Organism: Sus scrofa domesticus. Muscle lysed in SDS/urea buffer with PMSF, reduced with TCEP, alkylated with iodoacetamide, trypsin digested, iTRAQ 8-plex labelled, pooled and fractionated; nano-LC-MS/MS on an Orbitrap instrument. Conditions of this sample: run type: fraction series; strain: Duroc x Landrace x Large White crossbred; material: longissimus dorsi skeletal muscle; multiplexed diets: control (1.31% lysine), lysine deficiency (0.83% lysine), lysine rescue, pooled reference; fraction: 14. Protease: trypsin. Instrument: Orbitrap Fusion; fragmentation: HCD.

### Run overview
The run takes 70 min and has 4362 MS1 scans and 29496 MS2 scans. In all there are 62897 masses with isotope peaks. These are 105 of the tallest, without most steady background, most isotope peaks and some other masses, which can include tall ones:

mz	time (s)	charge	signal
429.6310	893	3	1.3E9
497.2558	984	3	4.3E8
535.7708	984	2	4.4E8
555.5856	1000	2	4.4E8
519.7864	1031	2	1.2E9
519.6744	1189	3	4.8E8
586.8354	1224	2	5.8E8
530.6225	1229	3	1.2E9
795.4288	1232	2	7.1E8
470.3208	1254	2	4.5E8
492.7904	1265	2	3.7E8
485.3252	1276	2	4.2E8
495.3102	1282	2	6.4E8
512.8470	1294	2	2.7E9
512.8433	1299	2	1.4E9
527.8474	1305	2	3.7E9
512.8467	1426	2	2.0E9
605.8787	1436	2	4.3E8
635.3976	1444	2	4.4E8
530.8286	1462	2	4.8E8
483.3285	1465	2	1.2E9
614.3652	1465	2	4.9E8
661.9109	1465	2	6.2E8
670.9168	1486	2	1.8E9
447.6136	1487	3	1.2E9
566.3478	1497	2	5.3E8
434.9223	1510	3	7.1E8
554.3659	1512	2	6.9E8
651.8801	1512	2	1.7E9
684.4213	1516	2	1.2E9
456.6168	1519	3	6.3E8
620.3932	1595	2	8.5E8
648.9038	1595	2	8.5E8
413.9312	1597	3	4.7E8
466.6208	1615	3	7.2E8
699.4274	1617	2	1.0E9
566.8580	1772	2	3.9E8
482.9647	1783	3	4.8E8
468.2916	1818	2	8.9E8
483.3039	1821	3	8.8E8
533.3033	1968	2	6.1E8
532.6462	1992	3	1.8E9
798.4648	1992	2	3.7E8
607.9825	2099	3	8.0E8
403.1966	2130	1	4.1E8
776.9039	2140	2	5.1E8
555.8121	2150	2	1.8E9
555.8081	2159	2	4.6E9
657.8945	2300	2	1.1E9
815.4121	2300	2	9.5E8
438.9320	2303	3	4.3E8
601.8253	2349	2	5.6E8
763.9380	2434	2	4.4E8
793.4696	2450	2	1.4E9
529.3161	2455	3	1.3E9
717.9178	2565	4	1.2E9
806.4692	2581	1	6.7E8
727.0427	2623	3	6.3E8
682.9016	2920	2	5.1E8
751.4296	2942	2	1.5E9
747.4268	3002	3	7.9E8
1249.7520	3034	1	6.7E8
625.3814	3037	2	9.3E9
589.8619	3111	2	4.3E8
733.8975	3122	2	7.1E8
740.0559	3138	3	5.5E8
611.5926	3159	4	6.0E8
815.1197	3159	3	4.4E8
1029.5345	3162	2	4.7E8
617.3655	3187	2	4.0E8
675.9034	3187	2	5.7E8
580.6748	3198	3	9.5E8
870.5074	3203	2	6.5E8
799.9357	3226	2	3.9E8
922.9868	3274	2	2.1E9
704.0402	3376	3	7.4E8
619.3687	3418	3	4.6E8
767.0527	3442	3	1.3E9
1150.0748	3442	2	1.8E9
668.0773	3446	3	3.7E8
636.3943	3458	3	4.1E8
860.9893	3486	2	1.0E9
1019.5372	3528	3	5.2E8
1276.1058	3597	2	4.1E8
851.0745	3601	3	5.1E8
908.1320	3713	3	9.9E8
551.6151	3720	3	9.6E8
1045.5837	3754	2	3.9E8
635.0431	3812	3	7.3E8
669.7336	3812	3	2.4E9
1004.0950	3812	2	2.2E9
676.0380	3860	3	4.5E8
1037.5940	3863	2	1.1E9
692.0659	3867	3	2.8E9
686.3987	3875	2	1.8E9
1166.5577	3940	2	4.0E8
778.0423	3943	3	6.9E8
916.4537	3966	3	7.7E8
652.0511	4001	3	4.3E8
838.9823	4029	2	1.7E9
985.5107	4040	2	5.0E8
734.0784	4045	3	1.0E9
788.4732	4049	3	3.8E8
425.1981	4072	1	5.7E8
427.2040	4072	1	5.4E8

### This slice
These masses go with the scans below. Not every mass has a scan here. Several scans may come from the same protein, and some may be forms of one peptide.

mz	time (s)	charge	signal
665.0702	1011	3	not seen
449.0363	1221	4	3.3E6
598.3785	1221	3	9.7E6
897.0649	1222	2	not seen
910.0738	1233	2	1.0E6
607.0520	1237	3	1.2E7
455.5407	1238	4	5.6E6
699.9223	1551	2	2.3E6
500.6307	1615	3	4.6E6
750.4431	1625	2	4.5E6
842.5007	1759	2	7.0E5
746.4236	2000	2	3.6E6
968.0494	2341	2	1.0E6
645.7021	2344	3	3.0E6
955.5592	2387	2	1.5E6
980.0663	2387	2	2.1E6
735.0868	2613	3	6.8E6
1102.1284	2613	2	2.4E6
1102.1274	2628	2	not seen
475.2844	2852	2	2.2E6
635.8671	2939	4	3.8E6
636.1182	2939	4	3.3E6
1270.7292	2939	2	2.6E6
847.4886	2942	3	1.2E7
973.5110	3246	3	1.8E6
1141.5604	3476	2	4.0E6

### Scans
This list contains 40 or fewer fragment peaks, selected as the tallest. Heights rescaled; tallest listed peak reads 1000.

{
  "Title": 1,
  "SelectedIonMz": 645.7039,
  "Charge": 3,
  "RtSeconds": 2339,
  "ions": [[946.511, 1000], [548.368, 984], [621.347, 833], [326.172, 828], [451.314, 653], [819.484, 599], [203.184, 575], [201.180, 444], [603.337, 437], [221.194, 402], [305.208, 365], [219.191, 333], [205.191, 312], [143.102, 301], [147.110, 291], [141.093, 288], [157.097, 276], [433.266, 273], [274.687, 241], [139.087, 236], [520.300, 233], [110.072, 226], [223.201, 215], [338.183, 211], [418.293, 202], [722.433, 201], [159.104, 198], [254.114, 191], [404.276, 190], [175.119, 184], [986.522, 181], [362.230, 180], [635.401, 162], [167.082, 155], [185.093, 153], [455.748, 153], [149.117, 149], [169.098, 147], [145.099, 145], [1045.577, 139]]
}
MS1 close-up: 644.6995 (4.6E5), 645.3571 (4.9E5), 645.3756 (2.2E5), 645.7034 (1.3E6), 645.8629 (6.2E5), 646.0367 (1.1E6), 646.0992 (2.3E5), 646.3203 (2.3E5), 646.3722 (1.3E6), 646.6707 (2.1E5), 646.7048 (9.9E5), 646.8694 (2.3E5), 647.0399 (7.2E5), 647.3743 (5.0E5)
Matched peaks:
451.31	y1
548.37	y2
274.69	y2^2+
635.40	y3
722.43	y4
819.48	y5
362.23	b1
433.27	b2
520.30	b3
621.35	b4
946.51	b7
1045.58	b8
603.34	b4-18
169.10	internal AP
326.17	internal PLD
Suggested sequence: [+304.2054]-GASTPLDVAPSSPK[+304.2054]
How sure: confident
Source protein: Nascent polypeptide associated complex subunit alpha (A0A8D2C507)

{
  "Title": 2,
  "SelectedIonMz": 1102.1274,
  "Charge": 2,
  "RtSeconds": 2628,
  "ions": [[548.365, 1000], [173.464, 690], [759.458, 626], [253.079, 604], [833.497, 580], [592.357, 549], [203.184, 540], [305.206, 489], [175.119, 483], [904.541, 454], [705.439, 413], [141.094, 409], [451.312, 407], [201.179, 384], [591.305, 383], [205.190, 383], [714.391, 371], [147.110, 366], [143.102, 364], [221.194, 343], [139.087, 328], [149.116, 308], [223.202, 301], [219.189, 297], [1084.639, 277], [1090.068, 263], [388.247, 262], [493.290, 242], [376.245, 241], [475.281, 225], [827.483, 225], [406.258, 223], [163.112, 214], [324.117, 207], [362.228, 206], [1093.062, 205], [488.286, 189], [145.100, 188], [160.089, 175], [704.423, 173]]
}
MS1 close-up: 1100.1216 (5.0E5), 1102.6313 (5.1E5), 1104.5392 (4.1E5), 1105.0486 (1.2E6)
Matched peaks:
451.31	y1
548.37	y2
759.46	y4
406.26	b1
493.29	b2
592.36	b3
705.44	b4
833.50	b5
904.54	b6
475.28	b2-18
Suggested sequence: [+304.2054]-TSVIQAPSQEVPNPK[+304.2054]
How sure: confident
Source protein: Nascent polypeptide associated complex subunit alpha (A0A8D2C507)

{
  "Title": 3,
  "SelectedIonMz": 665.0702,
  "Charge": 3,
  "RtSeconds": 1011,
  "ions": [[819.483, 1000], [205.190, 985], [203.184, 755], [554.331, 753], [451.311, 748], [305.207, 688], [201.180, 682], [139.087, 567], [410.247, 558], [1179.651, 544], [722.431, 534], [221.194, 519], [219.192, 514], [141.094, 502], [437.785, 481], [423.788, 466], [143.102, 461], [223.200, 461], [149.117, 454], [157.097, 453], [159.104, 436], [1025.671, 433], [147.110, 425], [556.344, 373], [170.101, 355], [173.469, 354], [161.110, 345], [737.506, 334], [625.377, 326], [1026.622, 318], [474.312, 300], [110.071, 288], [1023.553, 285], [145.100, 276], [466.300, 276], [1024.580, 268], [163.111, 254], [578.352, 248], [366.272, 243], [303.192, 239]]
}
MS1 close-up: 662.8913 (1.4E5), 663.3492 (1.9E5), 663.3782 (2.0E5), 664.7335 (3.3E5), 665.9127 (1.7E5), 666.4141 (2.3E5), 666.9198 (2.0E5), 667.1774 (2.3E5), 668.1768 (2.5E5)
Matched peaks:
451.31	y1
625.38	y3
722.43	y4
819.48	y5
410.25	y5^2+
737.51	b1
437.79	b2^2+
578.35	b5-18^2+
110.07	immonium H
Suggested sequence: [+304.2054]-K[+304.2054]HTPTPPSSK[+304.2054] selected as M+1
How sure: confident
Source protein: Nascent polypeptide associated complex subunit alpha (A0A8D2C507)

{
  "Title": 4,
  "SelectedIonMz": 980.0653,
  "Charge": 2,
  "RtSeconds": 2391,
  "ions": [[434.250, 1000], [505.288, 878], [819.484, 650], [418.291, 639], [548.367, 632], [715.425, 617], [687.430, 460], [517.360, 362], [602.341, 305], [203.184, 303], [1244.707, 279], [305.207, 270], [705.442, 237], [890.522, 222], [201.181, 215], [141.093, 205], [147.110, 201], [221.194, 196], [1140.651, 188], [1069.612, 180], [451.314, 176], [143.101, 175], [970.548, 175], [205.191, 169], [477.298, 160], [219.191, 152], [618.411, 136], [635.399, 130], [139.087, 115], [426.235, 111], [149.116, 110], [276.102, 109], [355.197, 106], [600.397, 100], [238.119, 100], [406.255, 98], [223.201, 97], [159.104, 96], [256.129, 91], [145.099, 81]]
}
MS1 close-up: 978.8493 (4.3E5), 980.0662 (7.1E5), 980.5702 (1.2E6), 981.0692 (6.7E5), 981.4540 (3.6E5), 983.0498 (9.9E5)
Matched peaks:
451.31	y1
548.37	y2
635.40	y3
819.48	y5
890.52	y6
1244.71	y10
434.25	b1
505.29	b2
602.34	b3
715.43	b4
970.55	b7
1069.61	b8
1140.65	b9
406.26	a1
477.30	a2
687.43	a4
238.12	internal PSA-18
256.13	internal PSA
355.20	internal PSAV
426.24	internal PSAVA
Suggested sequence: [+304.2054]-EAPIPSAVAPSSPK[+304.2054]
How sure: confident
Source protein: Nascent polypeptide associated complex subunit alpha (A0A8D2C507)

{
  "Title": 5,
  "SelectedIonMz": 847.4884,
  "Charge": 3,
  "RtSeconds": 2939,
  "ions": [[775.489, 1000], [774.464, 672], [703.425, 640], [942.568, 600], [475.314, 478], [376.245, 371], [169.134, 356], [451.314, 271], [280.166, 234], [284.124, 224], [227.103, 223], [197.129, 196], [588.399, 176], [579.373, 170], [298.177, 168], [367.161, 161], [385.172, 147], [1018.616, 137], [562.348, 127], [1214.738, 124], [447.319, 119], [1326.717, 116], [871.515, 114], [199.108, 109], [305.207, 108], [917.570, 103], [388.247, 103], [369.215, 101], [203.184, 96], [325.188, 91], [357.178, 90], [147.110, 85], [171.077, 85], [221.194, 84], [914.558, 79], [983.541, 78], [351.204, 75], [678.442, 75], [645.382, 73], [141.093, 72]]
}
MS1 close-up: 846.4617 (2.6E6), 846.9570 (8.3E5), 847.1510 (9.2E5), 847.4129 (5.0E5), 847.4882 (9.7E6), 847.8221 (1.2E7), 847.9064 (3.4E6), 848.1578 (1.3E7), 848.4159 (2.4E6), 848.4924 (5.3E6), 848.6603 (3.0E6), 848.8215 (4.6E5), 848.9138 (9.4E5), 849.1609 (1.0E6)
Matched peaks:
451.31	y1
579.37	y2
678.44	y3
775.49	y4
388.25	y4^2+
917.57	y6
1018.62	y7
1214.74	y9
376.25	b1
475.31	b2
588.40	b3
703.43	b4
774.46	b5
871.52	b6
1326.72	b11
562.35	y2-17
447.32	a2
169.13	internal PV-28
197.13	internal PV
199.11	internal TP
227.10	internal PE
280.17	internal TPV-18
284.12	internal DAP
298.18	internal TPV
325.19	internal PVQ
385.17	internal PEGT
Suggested sequence: [+304.2054]-AVLDAPAPEGTPVTAAPVQK[+304.2054]
How sure: confident
Source protein: Nascent polypeptide associated complex subunit alpha (A0A8D2C507)

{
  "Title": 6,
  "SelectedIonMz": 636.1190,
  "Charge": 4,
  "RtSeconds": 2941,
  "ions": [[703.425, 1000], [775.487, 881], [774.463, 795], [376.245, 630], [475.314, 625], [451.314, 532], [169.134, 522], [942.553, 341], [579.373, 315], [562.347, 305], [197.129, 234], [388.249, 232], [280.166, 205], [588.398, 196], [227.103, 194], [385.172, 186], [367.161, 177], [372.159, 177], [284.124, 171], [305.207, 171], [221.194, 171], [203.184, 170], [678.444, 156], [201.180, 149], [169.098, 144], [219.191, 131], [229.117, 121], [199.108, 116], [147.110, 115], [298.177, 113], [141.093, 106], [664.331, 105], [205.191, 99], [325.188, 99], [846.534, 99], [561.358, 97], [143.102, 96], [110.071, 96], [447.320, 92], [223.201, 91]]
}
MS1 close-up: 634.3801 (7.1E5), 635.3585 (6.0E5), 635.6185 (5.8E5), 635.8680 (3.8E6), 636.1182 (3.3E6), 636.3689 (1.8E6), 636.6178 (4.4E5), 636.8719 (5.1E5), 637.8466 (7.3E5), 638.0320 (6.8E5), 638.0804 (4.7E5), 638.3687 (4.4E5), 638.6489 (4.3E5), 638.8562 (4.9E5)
Matched peaks:
451.31	y1
579.37	y2
678.44	y3
775.49	y4
388.25	y4^2+
846.53	y5
376.25	b1
475.31	b2
588.40	b3
703.43	b4
774.46	b5
942.55	b7
562.35	y2-17
447.32	a2
169.10	internal AP
169.13	internal PV-28
197.13	internal PV
199.11	internal TP
227.10	internal PE
229.12	internal LD
284.12	internal DAP
385.17	internal PEGT
Suggested sequence: [+304.2054]-AVLDAPAPEGTPVTAAPVQK[+304.2054] selected as M+1
How sure: confident
Source protein: Nascent polypeptide associated complex subunit alpha (A0A8D2C507)

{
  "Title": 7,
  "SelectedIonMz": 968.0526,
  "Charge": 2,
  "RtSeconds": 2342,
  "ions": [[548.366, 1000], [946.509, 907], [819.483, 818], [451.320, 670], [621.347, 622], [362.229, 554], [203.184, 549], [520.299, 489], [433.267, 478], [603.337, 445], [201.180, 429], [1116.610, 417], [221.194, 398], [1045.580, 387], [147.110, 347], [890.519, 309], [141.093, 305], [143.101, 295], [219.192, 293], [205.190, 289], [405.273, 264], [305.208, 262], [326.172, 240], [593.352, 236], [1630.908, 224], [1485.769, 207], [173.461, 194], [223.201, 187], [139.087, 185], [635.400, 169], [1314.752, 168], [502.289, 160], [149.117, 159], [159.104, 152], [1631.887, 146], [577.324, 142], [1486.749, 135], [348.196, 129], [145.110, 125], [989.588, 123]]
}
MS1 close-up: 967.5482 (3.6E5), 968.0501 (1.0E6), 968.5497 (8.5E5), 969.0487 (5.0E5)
Same neutral mass as scan 1, in a different charge state and at about the same time. Recurring here: scan 1's b3, b4, b7, b8, y1, y2, y3 and y5.
Matched peaks:
451.32	y1
548.37	y2
635.40	y3
819.48	y5
890.52	y6
989.59	y7
1314.75	y10
362.23	b1
433.27	b2
520.30	b3
621.35	b4
946.51	b7
1045.58	b8
1116.61	b9
502.29	b3-18
603.34	b4-18
405.27	a2
593.35	a4
326.17	internal PLD
Suggested sequence: [+304.2054]-GASTPLDVAPSSPK[+304.2054]
How sure: confident
Source protein: Nascent polypeptide associated complex subunit alpha (A0A8D2C507)

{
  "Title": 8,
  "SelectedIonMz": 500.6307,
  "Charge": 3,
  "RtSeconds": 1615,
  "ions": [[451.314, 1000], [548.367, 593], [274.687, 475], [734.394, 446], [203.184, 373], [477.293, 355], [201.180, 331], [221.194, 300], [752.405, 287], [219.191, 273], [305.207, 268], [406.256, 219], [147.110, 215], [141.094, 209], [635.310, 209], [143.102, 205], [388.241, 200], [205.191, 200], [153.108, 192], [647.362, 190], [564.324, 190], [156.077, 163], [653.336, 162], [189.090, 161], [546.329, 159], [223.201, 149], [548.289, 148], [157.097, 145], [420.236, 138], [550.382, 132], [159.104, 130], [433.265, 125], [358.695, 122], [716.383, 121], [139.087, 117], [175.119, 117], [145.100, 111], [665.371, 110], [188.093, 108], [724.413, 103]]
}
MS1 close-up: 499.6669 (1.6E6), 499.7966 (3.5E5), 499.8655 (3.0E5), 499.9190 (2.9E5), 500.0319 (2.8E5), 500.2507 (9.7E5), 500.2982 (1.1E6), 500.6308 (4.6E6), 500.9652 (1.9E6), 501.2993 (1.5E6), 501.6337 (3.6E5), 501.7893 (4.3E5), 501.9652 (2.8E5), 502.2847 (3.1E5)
Matched peaks:
451.31	y1
548.37	y2
274.69	y2^2+
406.26	b1
477.29	b2
564.32	b3
665.37	b4
752.41	b5
647.36	b4-18
734.39	b5-18
305.21	intact tag
Suggested sequence: [+304.2054]-TASTSLSPK[+304.2054]
How sure: confident
Source protein: Nascent polypeptide associated complex subunit alpha (A0A8D2C507)

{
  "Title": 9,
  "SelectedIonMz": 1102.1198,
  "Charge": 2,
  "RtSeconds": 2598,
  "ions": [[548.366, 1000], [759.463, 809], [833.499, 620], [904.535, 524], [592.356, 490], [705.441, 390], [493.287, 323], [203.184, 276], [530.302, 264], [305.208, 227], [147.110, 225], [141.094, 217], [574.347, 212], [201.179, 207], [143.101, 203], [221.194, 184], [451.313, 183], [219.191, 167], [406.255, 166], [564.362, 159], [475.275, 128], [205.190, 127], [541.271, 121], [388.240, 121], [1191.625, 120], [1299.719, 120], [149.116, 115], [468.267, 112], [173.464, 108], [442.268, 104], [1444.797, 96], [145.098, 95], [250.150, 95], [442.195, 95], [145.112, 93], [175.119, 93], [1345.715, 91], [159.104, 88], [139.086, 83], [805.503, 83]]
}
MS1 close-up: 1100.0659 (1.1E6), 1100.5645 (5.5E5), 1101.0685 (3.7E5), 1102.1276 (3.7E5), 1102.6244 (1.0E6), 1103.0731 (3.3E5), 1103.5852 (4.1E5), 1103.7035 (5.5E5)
The same precursor as scan 2 and at about the same time. Shared peaks include that scan's b2, b3, b4, b5, b6, y1, y2 and y4.
Matched peaks:
451.31	y1
548.37	y2
759.46	y4
1299.72	y9
406.26	b1
493.29	b2
592.36	b3
705.44	b4
833.50	b5
904.54	b6
1345.72	b10
1444.80	b11
475.28	b2-18
574.35	b3-18
564.36	a3
805.50	a5
305.21	intact tag
Suggested sequence: [+304.2054]-TSVIQAPSQEVPNPK[+304.2054]
How sure: confident
Source protein: Nascent polypeptide associated complex subunit alpha (A0A8D2C507)

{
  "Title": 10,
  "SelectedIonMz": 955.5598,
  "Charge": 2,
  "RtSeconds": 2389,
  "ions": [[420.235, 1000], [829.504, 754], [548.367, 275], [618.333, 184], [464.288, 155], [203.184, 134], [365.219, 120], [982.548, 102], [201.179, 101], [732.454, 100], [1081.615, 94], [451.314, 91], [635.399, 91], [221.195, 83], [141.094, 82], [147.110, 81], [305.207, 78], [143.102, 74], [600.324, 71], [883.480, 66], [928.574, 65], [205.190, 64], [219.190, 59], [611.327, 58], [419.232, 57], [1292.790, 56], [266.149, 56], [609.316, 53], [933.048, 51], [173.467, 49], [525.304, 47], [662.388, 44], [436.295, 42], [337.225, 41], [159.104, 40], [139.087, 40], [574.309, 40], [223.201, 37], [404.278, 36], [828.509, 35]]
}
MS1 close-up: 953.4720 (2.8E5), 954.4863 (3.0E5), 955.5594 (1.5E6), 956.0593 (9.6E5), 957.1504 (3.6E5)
Matched peaks:
451.31	y1
548.37	y2
635.40	y3
732.45	y4
829.50	y5
928.57	y6
1292.79	y10
420.24	b1
618.33	b3
883.48	b6
982.55	b7
1081.62	b8
600.32	b3-18
266.15	internal PPA
365.22	internal PPAV
464.29	internal PPAVV
Suggested sequence: [+304.2054]-DPTPPAVVPPSPK[+304.2054]
How sure: confident
Source protein: Nascent polypeptide associated complex subunit alpha (A0A8D2C507)

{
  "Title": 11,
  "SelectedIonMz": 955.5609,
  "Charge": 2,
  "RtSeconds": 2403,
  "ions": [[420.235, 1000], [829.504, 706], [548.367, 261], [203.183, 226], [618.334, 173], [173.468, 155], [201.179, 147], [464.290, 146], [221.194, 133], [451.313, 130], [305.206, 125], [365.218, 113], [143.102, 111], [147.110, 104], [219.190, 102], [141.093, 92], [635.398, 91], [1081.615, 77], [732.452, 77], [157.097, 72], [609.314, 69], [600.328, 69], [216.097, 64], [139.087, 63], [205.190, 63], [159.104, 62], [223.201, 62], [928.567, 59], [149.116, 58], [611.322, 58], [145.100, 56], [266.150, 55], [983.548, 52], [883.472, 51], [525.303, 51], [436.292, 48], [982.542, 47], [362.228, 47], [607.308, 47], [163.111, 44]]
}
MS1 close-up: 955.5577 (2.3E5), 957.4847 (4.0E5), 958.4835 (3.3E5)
The same precursor as scan 10 and at about the same time. Recurring here: that scan's b7, b8, y1, y2, y3, y4, y5 and y6.
Matched peaks:
451.31	y1
548.37	y2
635.40	y3
732.45	y4
829.50	y5
928.57	y6
420.24	b1
618.33	b3
883.47	b6
982.54	b7
1081.62	b8
600.33	b3-18
266.15	internal PPA
365.22	internal PPAV
983.55	b7 isotope
Suggested sequence: [+304.2054]-DPTPPAVVPPSPK[+304.2054]
How sure: confident
Source protein: Nascent polypeptide associated complex subunit alpha (A0A8D2C507)

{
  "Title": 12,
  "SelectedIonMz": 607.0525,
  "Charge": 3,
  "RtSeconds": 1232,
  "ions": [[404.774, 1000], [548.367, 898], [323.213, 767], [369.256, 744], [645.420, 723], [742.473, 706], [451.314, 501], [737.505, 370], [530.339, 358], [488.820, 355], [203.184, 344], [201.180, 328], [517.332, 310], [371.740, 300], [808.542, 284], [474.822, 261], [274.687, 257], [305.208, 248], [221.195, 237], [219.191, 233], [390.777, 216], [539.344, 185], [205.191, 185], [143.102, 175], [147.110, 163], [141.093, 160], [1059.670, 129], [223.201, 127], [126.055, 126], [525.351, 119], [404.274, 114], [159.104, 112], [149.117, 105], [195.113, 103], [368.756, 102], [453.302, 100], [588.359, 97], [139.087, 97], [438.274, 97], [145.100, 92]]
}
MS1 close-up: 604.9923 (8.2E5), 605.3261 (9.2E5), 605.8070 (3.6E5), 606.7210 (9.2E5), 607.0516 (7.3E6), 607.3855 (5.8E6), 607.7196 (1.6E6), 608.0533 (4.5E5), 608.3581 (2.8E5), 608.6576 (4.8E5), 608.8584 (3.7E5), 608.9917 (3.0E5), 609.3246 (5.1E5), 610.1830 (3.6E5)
Matched peaks:
451.31	y1
548.37	y2
274.69	y2^2+
645.42	y3
323.21	y3^2+
742.47	y4
371.74	y4^2+
737.51	b1
369.26	b1^2+
808.54	b2
404.77	b2^2+
453.30	b3^2+
488.82	b4^2+
539.34	b5^2+
1059.67	b5-18
530.34	b5-18^2+
195.11	internal PP
Suggested sequence: [+304.2054]-K[+304.2054]APATPPPK[+304.2054]
How sure: confident
Source protein: Nascent polypeptide associated complex subunit alpha (A0A8D2C507)

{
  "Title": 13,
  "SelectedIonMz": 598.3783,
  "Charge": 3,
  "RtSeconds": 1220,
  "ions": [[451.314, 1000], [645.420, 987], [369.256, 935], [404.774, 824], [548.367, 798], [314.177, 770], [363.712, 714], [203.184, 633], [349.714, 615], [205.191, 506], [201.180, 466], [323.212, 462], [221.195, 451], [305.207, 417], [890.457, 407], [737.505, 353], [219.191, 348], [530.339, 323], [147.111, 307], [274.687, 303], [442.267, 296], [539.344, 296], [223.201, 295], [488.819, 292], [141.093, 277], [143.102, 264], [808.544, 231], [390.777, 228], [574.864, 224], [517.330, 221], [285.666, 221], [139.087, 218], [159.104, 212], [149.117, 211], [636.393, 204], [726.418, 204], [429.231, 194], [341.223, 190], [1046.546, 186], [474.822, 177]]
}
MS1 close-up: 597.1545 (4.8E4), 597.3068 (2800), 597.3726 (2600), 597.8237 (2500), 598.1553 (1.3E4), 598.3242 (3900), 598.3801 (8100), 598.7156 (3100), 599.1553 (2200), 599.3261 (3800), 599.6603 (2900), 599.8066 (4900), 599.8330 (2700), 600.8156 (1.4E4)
Matched peaks:
451.31	y1
548.37	y2
274.69	y2^2+
645.42	y3
323.21	y3^2+
737.51	b1
369.26	b1^2+
808.54	b2
404.77	b2^2+
488.82	b4^2+
539.34	b5^2+
574.86	b6^2+
530.34	b5-18^2+
Suggested sequence: [+304.2054]-K[+304.2054]APATAPPK[+304.2054]
How sure: confident
Source protein: Nascent polypeptide associated complex subunit alpha (A0A8D2C507)

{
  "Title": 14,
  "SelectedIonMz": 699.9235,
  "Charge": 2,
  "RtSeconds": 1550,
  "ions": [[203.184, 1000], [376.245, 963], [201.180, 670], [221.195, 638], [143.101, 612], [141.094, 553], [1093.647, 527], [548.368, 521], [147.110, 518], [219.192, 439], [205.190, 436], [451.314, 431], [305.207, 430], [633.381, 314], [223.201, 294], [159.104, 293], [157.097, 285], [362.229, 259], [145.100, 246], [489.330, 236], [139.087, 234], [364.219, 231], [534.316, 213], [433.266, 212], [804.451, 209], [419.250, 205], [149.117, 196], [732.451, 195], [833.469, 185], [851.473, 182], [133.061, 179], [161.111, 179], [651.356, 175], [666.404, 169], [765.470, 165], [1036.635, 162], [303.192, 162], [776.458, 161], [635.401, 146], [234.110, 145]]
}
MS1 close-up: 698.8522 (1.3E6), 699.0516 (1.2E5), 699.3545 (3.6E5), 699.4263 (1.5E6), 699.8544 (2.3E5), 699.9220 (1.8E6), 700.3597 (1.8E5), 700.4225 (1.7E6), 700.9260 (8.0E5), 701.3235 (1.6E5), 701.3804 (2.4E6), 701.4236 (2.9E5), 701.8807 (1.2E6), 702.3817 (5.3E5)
Compared with scan 8, the neutral mass is about 101.04 Da lighter. Shared peaks include that scan's y1 and y2. Moved by the same mass: scan 8's b2 to 376.25 (b1 here), b5 to 651.36 (b4 here).
Matched peaks:
451.31	y1
548.37	y2
635.40	y3
376.25	b1
651.36	b4
851.47	b6
833.47	b6-18
Suggested sequence: [+304.2054]-ASTSLSPK[+304.2054]
How sure: confident
Source protein: Nascent polypeptide associated complex subunit alpha (A0A8D2C507)

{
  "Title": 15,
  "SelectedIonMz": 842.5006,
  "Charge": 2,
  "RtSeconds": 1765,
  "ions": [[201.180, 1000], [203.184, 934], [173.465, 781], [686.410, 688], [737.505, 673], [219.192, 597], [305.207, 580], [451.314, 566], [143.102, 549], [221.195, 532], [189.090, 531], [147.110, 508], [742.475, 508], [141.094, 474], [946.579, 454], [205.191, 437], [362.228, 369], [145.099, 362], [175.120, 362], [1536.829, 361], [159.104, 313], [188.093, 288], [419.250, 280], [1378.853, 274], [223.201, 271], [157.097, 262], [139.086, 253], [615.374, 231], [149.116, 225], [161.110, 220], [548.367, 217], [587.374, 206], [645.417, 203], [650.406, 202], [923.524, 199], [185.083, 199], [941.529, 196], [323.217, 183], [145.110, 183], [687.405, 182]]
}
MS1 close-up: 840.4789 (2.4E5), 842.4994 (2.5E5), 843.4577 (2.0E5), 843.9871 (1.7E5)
Matched peaks:
451.31	y1
548.37	y2
645.42	y3
742.48	y4
362.23	b1
419.25	b2
615.37	b4
686.41	b5
941.53	b8
923.52	b8-18
587.37	a4
305.21	intact tag
Suggested sequence: [+304.2054]-GGPVAPASPPPK[+304.2054] selected as M+1
How sure: confident
Source protein: Nascent polypeptide associated complex subunit alpha (A0A8D2C507)

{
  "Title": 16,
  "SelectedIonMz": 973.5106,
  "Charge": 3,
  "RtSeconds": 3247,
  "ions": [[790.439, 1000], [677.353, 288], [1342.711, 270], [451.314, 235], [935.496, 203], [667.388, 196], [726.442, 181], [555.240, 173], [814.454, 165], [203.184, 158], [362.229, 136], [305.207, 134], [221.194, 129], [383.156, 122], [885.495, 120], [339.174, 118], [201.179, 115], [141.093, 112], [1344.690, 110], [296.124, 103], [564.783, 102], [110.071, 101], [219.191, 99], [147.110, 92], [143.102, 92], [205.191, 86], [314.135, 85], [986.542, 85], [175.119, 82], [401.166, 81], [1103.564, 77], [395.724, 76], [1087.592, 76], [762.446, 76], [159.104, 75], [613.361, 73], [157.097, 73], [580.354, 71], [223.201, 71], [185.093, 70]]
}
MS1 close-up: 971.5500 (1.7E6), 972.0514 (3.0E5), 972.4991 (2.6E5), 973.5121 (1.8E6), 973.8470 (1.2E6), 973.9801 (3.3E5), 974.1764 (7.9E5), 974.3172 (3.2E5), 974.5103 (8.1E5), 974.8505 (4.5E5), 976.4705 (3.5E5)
Matched peaks:
451.31	y1
580.35	y2
667.39	y3
814.45	y4
885.50	y5
986.54	y6
1087.59	y7
1342.71	y10
362.23	b1
677.35	b4
790.44	b5
1103.56	b8
613.36	b4-64
726.44	b5-64
762.45	a5
157.10	internal PS-28
185.09	internal PS
296.12	internal PSE-18
314.14	internal PSE
401.17	internal PSES
Suggested sequence: [+304.2054]-GPM[+15.9949]ALPSESATLTPSATTAFSEK[+304.2054]
How sure: confident
Source protein: Nascent polypeptide associated complex subunit alpha (A0A8D2C507)

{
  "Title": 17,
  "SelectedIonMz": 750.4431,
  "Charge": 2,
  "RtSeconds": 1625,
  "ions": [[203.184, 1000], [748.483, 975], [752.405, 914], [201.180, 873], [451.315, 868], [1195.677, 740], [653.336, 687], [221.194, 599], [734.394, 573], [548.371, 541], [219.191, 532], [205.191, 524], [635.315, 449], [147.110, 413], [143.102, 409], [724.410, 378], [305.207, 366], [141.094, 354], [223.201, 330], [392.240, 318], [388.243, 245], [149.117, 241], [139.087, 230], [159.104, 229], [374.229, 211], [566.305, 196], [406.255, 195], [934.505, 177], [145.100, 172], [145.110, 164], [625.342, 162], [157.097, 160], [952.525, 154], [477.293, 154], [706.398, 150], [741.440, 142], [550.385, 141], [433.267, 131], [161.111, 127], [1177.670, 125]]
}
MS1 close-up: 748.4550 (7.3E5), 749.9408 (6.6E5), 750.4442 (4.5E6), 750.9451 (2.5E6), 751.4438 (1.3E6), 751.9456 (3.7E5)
Same neutral mass as scan 8, at another charge and at about the same time. The peaks in common include scan 8's b1, b2, b5, y1 and y2.
Matched peaks:
451.32	y1
548.37	y2
748.48	y4
406.26	b1
477.29	b2
752.41	b5
952.53	b7
734.39	b5-18
934.51	b7-18
724.41	a5
741.44	p-18^2+
Suggested sequence: [+304.2054]-TASTSLSPK[+304.2054]
How sure: confident
Source protein: Nascent polypeptide associated complex subunit alpha (A0A8D2C507)

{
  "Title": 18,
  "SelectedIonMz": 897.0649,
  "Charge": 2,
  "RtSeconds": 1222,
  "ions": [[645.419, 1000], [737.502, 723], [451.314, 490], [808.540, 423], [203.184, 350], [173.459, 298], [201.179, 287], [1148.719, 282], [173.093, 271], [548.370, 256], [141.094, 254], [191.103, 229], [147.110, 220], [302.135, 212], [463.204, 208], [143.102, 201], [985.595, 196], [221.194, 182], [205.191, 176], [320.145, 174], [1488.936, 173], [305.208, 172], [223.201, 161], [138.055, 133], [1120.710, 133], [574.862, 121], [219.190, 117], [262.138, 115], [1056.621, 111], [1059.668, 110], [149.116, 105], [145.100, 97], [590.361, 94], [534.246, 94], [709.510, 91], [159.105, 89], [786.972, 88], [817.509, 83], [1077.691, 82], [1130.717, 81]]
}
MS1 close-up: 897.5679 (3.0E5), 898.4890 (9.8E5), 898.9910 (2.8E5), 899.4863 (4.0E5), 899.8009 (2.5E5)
The same neutral mass as scan 13, at another charge and at about the same time. The peaks in common include that scan's b1, b2, b6^2+, y1, y2 and y3.
Matched peaks:
451.31	y1
548.37	y2
645.42	y3
817.51	y5
985.60	y7
1056.62	y8
737.50	b1
808.54	b2
1077.69	b5
1148.72	b6
574.86	b6^2+
1059.67	b5-18
1130.72	b6-18
709.51	a1
173.09	internal AT
305.21	intact tag
Suggested sequence: [+304.2054]-K[+304.2054]APATAPPK[+304.2054]
How sure: confident
Source protein: Nascent polypeptide associated complex subunit alpha (A0A8D2C507)

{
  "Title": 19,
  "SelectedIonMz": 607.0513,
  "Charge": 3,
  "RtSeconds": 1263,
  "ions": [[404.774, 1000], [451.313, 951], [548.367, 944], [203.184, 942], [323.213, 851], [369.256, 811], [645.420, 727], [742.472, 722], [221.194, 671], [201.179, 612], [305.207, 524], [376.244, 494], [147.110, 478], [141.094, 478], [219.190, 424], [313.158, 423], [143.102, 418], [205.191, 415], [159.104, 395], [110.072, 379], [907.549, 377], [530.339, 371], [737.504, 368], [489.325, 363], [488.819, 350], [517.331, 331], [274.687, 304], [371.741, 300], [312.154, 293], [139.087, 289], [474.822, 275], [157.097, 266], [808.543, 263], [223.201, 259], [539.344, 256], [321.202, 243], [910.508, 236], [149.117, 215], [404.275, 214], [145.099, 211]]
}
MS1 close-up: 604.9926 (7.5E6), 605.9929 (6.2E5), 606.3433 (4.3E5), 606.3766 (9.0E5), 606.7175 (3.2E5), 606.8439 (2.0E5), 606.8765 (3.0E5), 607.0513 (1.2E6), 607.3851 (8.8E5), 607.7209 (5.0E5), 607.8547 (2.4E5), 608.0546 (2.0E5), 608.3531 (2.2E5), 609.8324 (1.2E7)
The same precursor as scan 12. Shared peaks include scan 12's b5^2+, y1, y2, y2^2+, y3, y3^2+, y4 and y4^2+.
Matched peaks:
451.31	y1
548.37	y2
274.69	y2^2+
645.42	y3
323.21	y3^2+
742.47	y4
371.74	y4^2+
737.50	b1
369.26	b1^2+
808.54	b2
404.77	b2^2+
488.82	b4^2+
539.34	b5^2+
530.34	b5-18^2+
489.33	b4^2+ isotope
Suggested sequence: [+304.2054]-K[+304.2054]APATPPPK[+304.2054]
How sure: confident
Source protein: Nascent polypeptide associated complex subunit alpha (A0A8D2C507)

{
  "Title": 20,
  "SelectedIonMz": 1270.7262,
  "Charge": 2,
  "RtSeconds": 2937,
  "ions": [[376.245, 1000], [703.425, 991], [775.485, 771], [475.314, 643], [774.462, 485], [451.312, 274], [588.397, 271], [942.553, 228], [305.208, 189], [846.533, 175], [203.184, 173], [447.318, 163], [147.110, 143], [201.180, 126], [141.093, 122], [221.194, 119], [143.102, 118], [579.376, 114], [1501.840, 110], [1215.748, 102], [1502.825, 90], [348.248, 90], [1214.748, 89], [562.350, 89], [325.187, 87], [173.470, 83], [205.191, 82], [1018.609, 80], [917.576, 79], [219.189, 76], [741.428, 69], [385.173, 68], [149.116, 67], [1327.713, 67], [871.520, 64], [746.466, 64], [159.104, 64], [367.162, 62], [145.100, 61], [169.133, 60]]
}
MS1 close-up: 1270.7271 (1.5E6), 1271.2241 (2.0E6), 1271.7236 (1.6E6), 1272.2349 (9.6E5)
The same neutral mass as scan 5, at another charge and at about the same time. Shared peaks include that scan's b5, b6, y1, y2, y4, y6, y7 and y9.
Matched peaks:
451.31	y1
579.38	y2
775.49	y4
846.53	y5
917.58	y6
1018.61	y7
1214.75	y9
1501.84	y12
376.25	b1
475.31	b2
588.40	b3
703.43	b4
774.46	b5
871.52	b6
942.55	b7
562.35	y2-17
348.25	a1
447.32	a2
746.47	a5
325.19	internal PVQ
1215.75	y9 isotope
Suggested sequence: [+304.2054]-AVLDAPAPEGTPVTAAPVQK[+304.2054]
How sure: confident
Source protein: Nascent polypeptide associated complex subunit alpha (A0A8D2C507)

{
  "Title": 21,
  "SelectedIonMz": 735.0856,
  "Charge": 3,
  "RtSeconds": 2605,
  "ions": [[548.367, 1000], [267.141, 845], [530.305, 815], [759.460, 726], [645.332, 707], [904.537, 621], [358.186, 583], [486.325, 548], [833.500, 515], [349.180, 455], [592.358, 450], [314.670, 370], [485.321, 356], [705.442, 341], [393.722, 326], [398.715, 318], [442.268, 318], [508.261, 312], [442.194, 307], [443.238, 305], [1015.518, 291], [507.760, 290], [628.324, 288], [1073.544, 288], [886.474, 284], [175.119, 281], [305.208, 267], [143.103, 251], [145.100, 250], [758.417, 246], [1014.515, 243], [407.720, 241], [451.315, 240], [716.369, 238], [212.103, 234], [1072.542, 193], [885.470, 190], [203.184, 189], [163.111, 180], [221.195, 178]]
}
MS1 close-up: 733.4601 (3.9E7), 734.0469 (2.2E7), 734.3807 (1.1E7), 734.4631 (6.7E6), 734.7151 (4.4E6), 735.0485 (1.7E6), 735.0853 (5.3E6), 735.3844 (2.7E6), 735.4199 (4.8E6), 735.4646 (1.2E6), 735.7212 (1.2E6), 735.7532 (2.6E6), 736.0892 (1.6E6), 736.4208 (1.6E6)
The same neutral mass as scan 2, in a different charge state and at about the same time. Recurring here: that scan's b3, b4, b5, b6, y1, y2 and y4.
Matched peaks:
451.32	y1
548.37	y2
759.46	y4
592.36	b3
705.44	b4
833.50	b5
904.54	b6
442.19	internal PSQE
Suggested sequence: [+304.2054]-TSVIQAPSQEVPNPK[+304.2054]
How sure: confident
Source protein: Nascent polypeptide associated complex subunit alpha (A0A8D2C507)

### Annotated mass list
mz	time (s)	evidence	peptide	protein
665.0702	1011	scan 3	[+304.2054]-K[+304.2054]HTPTPPSSK[+304.2054] selected as M+1	Nascent polypeptide associated complex subunit alpha (A0A8D2C507)
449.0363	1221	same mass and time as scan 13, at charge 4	[+304.2054]-K[+304.2054]APATAPPK[+304.2054]	Nascent polypeptide associated complex subunit alpha (A0A8D2C507)
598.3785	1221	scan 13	[+304.2054]-K[+304.2054]APATAPPK[+304.2054]	Nascent polypeptide associated complex subunit alpha (A0A8D2C507)
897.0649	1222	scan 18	[+304.2054]-K[+304.2054]APATAPPK[+304.2054]	Nascent polypeptide associated complex subunit alpha (A0A8D2C507)
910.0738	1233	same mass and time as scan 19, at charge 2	[+304.2054]-K[+304.2054]APATPPPK[+304.2054]	Nascent polypeptide associated complex subunit alpha (A0A8D2C507)
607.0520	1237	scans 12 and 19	[+304.2054]-K[+304.2054]APATPPPK[+304.2054]	Nascent polypeptide associated complex subunit alpha (A0A8D2C507)
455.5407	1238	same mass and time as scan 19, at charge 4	[+304.2054]-K[+304.2054]APATPPPK[+304.2054]	Nascent polypeptide associated complex subunit alpha (A0A8D2C507)
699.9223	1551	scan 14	[+304.2054]-ASTSLSPK[+304.2054]	Nascent polypeptide associated complex subunit alpha (A0A8D2C507)
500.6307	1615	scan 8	[+304.2054]-TASTSLSPK[+304.2054]	Nascent polypeptide associated complex subunit alpha (A0A8D2C507)
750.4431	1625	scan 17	[+304.2054]-TASTSLSPK[+304.2054]	Nascent polypeptide associated complex subunit alpha (A0A8D2C507)
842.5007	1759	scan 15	[+304.2054]-GGPVAPASPPPK[+304.2054] selected as M+1	Nascent polypeptide associated complex subunit alpha (A0A8D2C507)
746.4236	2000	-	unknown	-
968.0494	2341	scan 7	[+304.2054]-GASTPLDVAPSSPK[+304.2054]	Nascent polypeptide associated complex subunit alpha (A0A8D2C507)
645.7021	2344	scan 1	[+304.2054]-GASTPLDVAPSSPK[+304.2054]	Nascent polypeptide associated complex subunit alpha (A0A8D2C507)
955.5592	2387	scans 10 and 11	[+304.2054]-DPTPPAVVPPSPK[+304.2054]	Nascent polypeptide associated complex subunit alpha (A0A8D2C507)
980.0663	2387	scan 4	[+304.2054]-EAPIPSAVAPSSPK[+304.2054]	Nascent polypeptide associated complex subunit alpha (A0A8D2C507)
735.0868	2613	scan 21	[+304.2054]-TSVIQAPSQEVPNPK[+304.2054]	Nascent polypeptide associated complex subunit alpha (A0A8D2C507)
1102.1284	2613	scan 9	[+304.2054]-TSVIQAPSQEVPNPK[+304.2054]	Nascent polypeptide associated complex subunit alpha (A0A8D2C507)
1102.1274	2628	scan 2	[+304.2054]-TSVIQAPSQEVPNPK[+304.2054]	Nascent polypeptide associated complex subunit alpha (A0A8D2C507)
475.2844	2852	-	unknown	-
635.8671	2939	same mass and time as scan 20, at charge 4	[+304.2054]-AVLDAPAPEGTPVTAAPVQK[+304.2054]	Nascent polypeptide associated complex subunit alpha (A0A8D2C507)
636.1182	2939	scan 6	[+304.2054]-AVLDAPAPEGTPVTAAPVQK[+304.2054] selected as M+1	Nascent polypeptide associated complex subunit alpha (A0A8D2C507)
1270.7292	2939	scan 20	[+304.2054]-AVLDAPAPEGTPVTAAPVQK[+304.2054]	Nascent polypeptide associated complex subunit alpha (A0A8D2C507)
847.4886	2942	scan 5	[+304.2054]-AVLDAPAPEGTPVTAAPVQK[+304.2054]	Nascent polypeptide associated complex subunit alpha (A0A8D2C507)
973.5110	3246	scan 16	[+304.2054]-GPM[+15.9949]ALPSESATLTPSATTAFSEK[+304.2054]	Nascent polypeptide associated complex subunit alpha (A0A8D2C507)
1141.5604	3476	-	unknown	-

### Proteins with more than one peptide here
- Scans 1, 2, 3, 4, 5, 6, 7, 8, 9, 10, 11, 12, 13, 14, 15, 16, 17, 18, 19, 20 and 21: 12 peptides of Nascent polypeptide associated complex subunit alpha (A0A8D2C507). These scans cover residues 183-197, 830-839, 1011-1019, 1021-1033, 1075-1083, 1112-1123, 1402-1415, 1448-1470, 1546-1565 and 1633-1655 of its 1953 residues.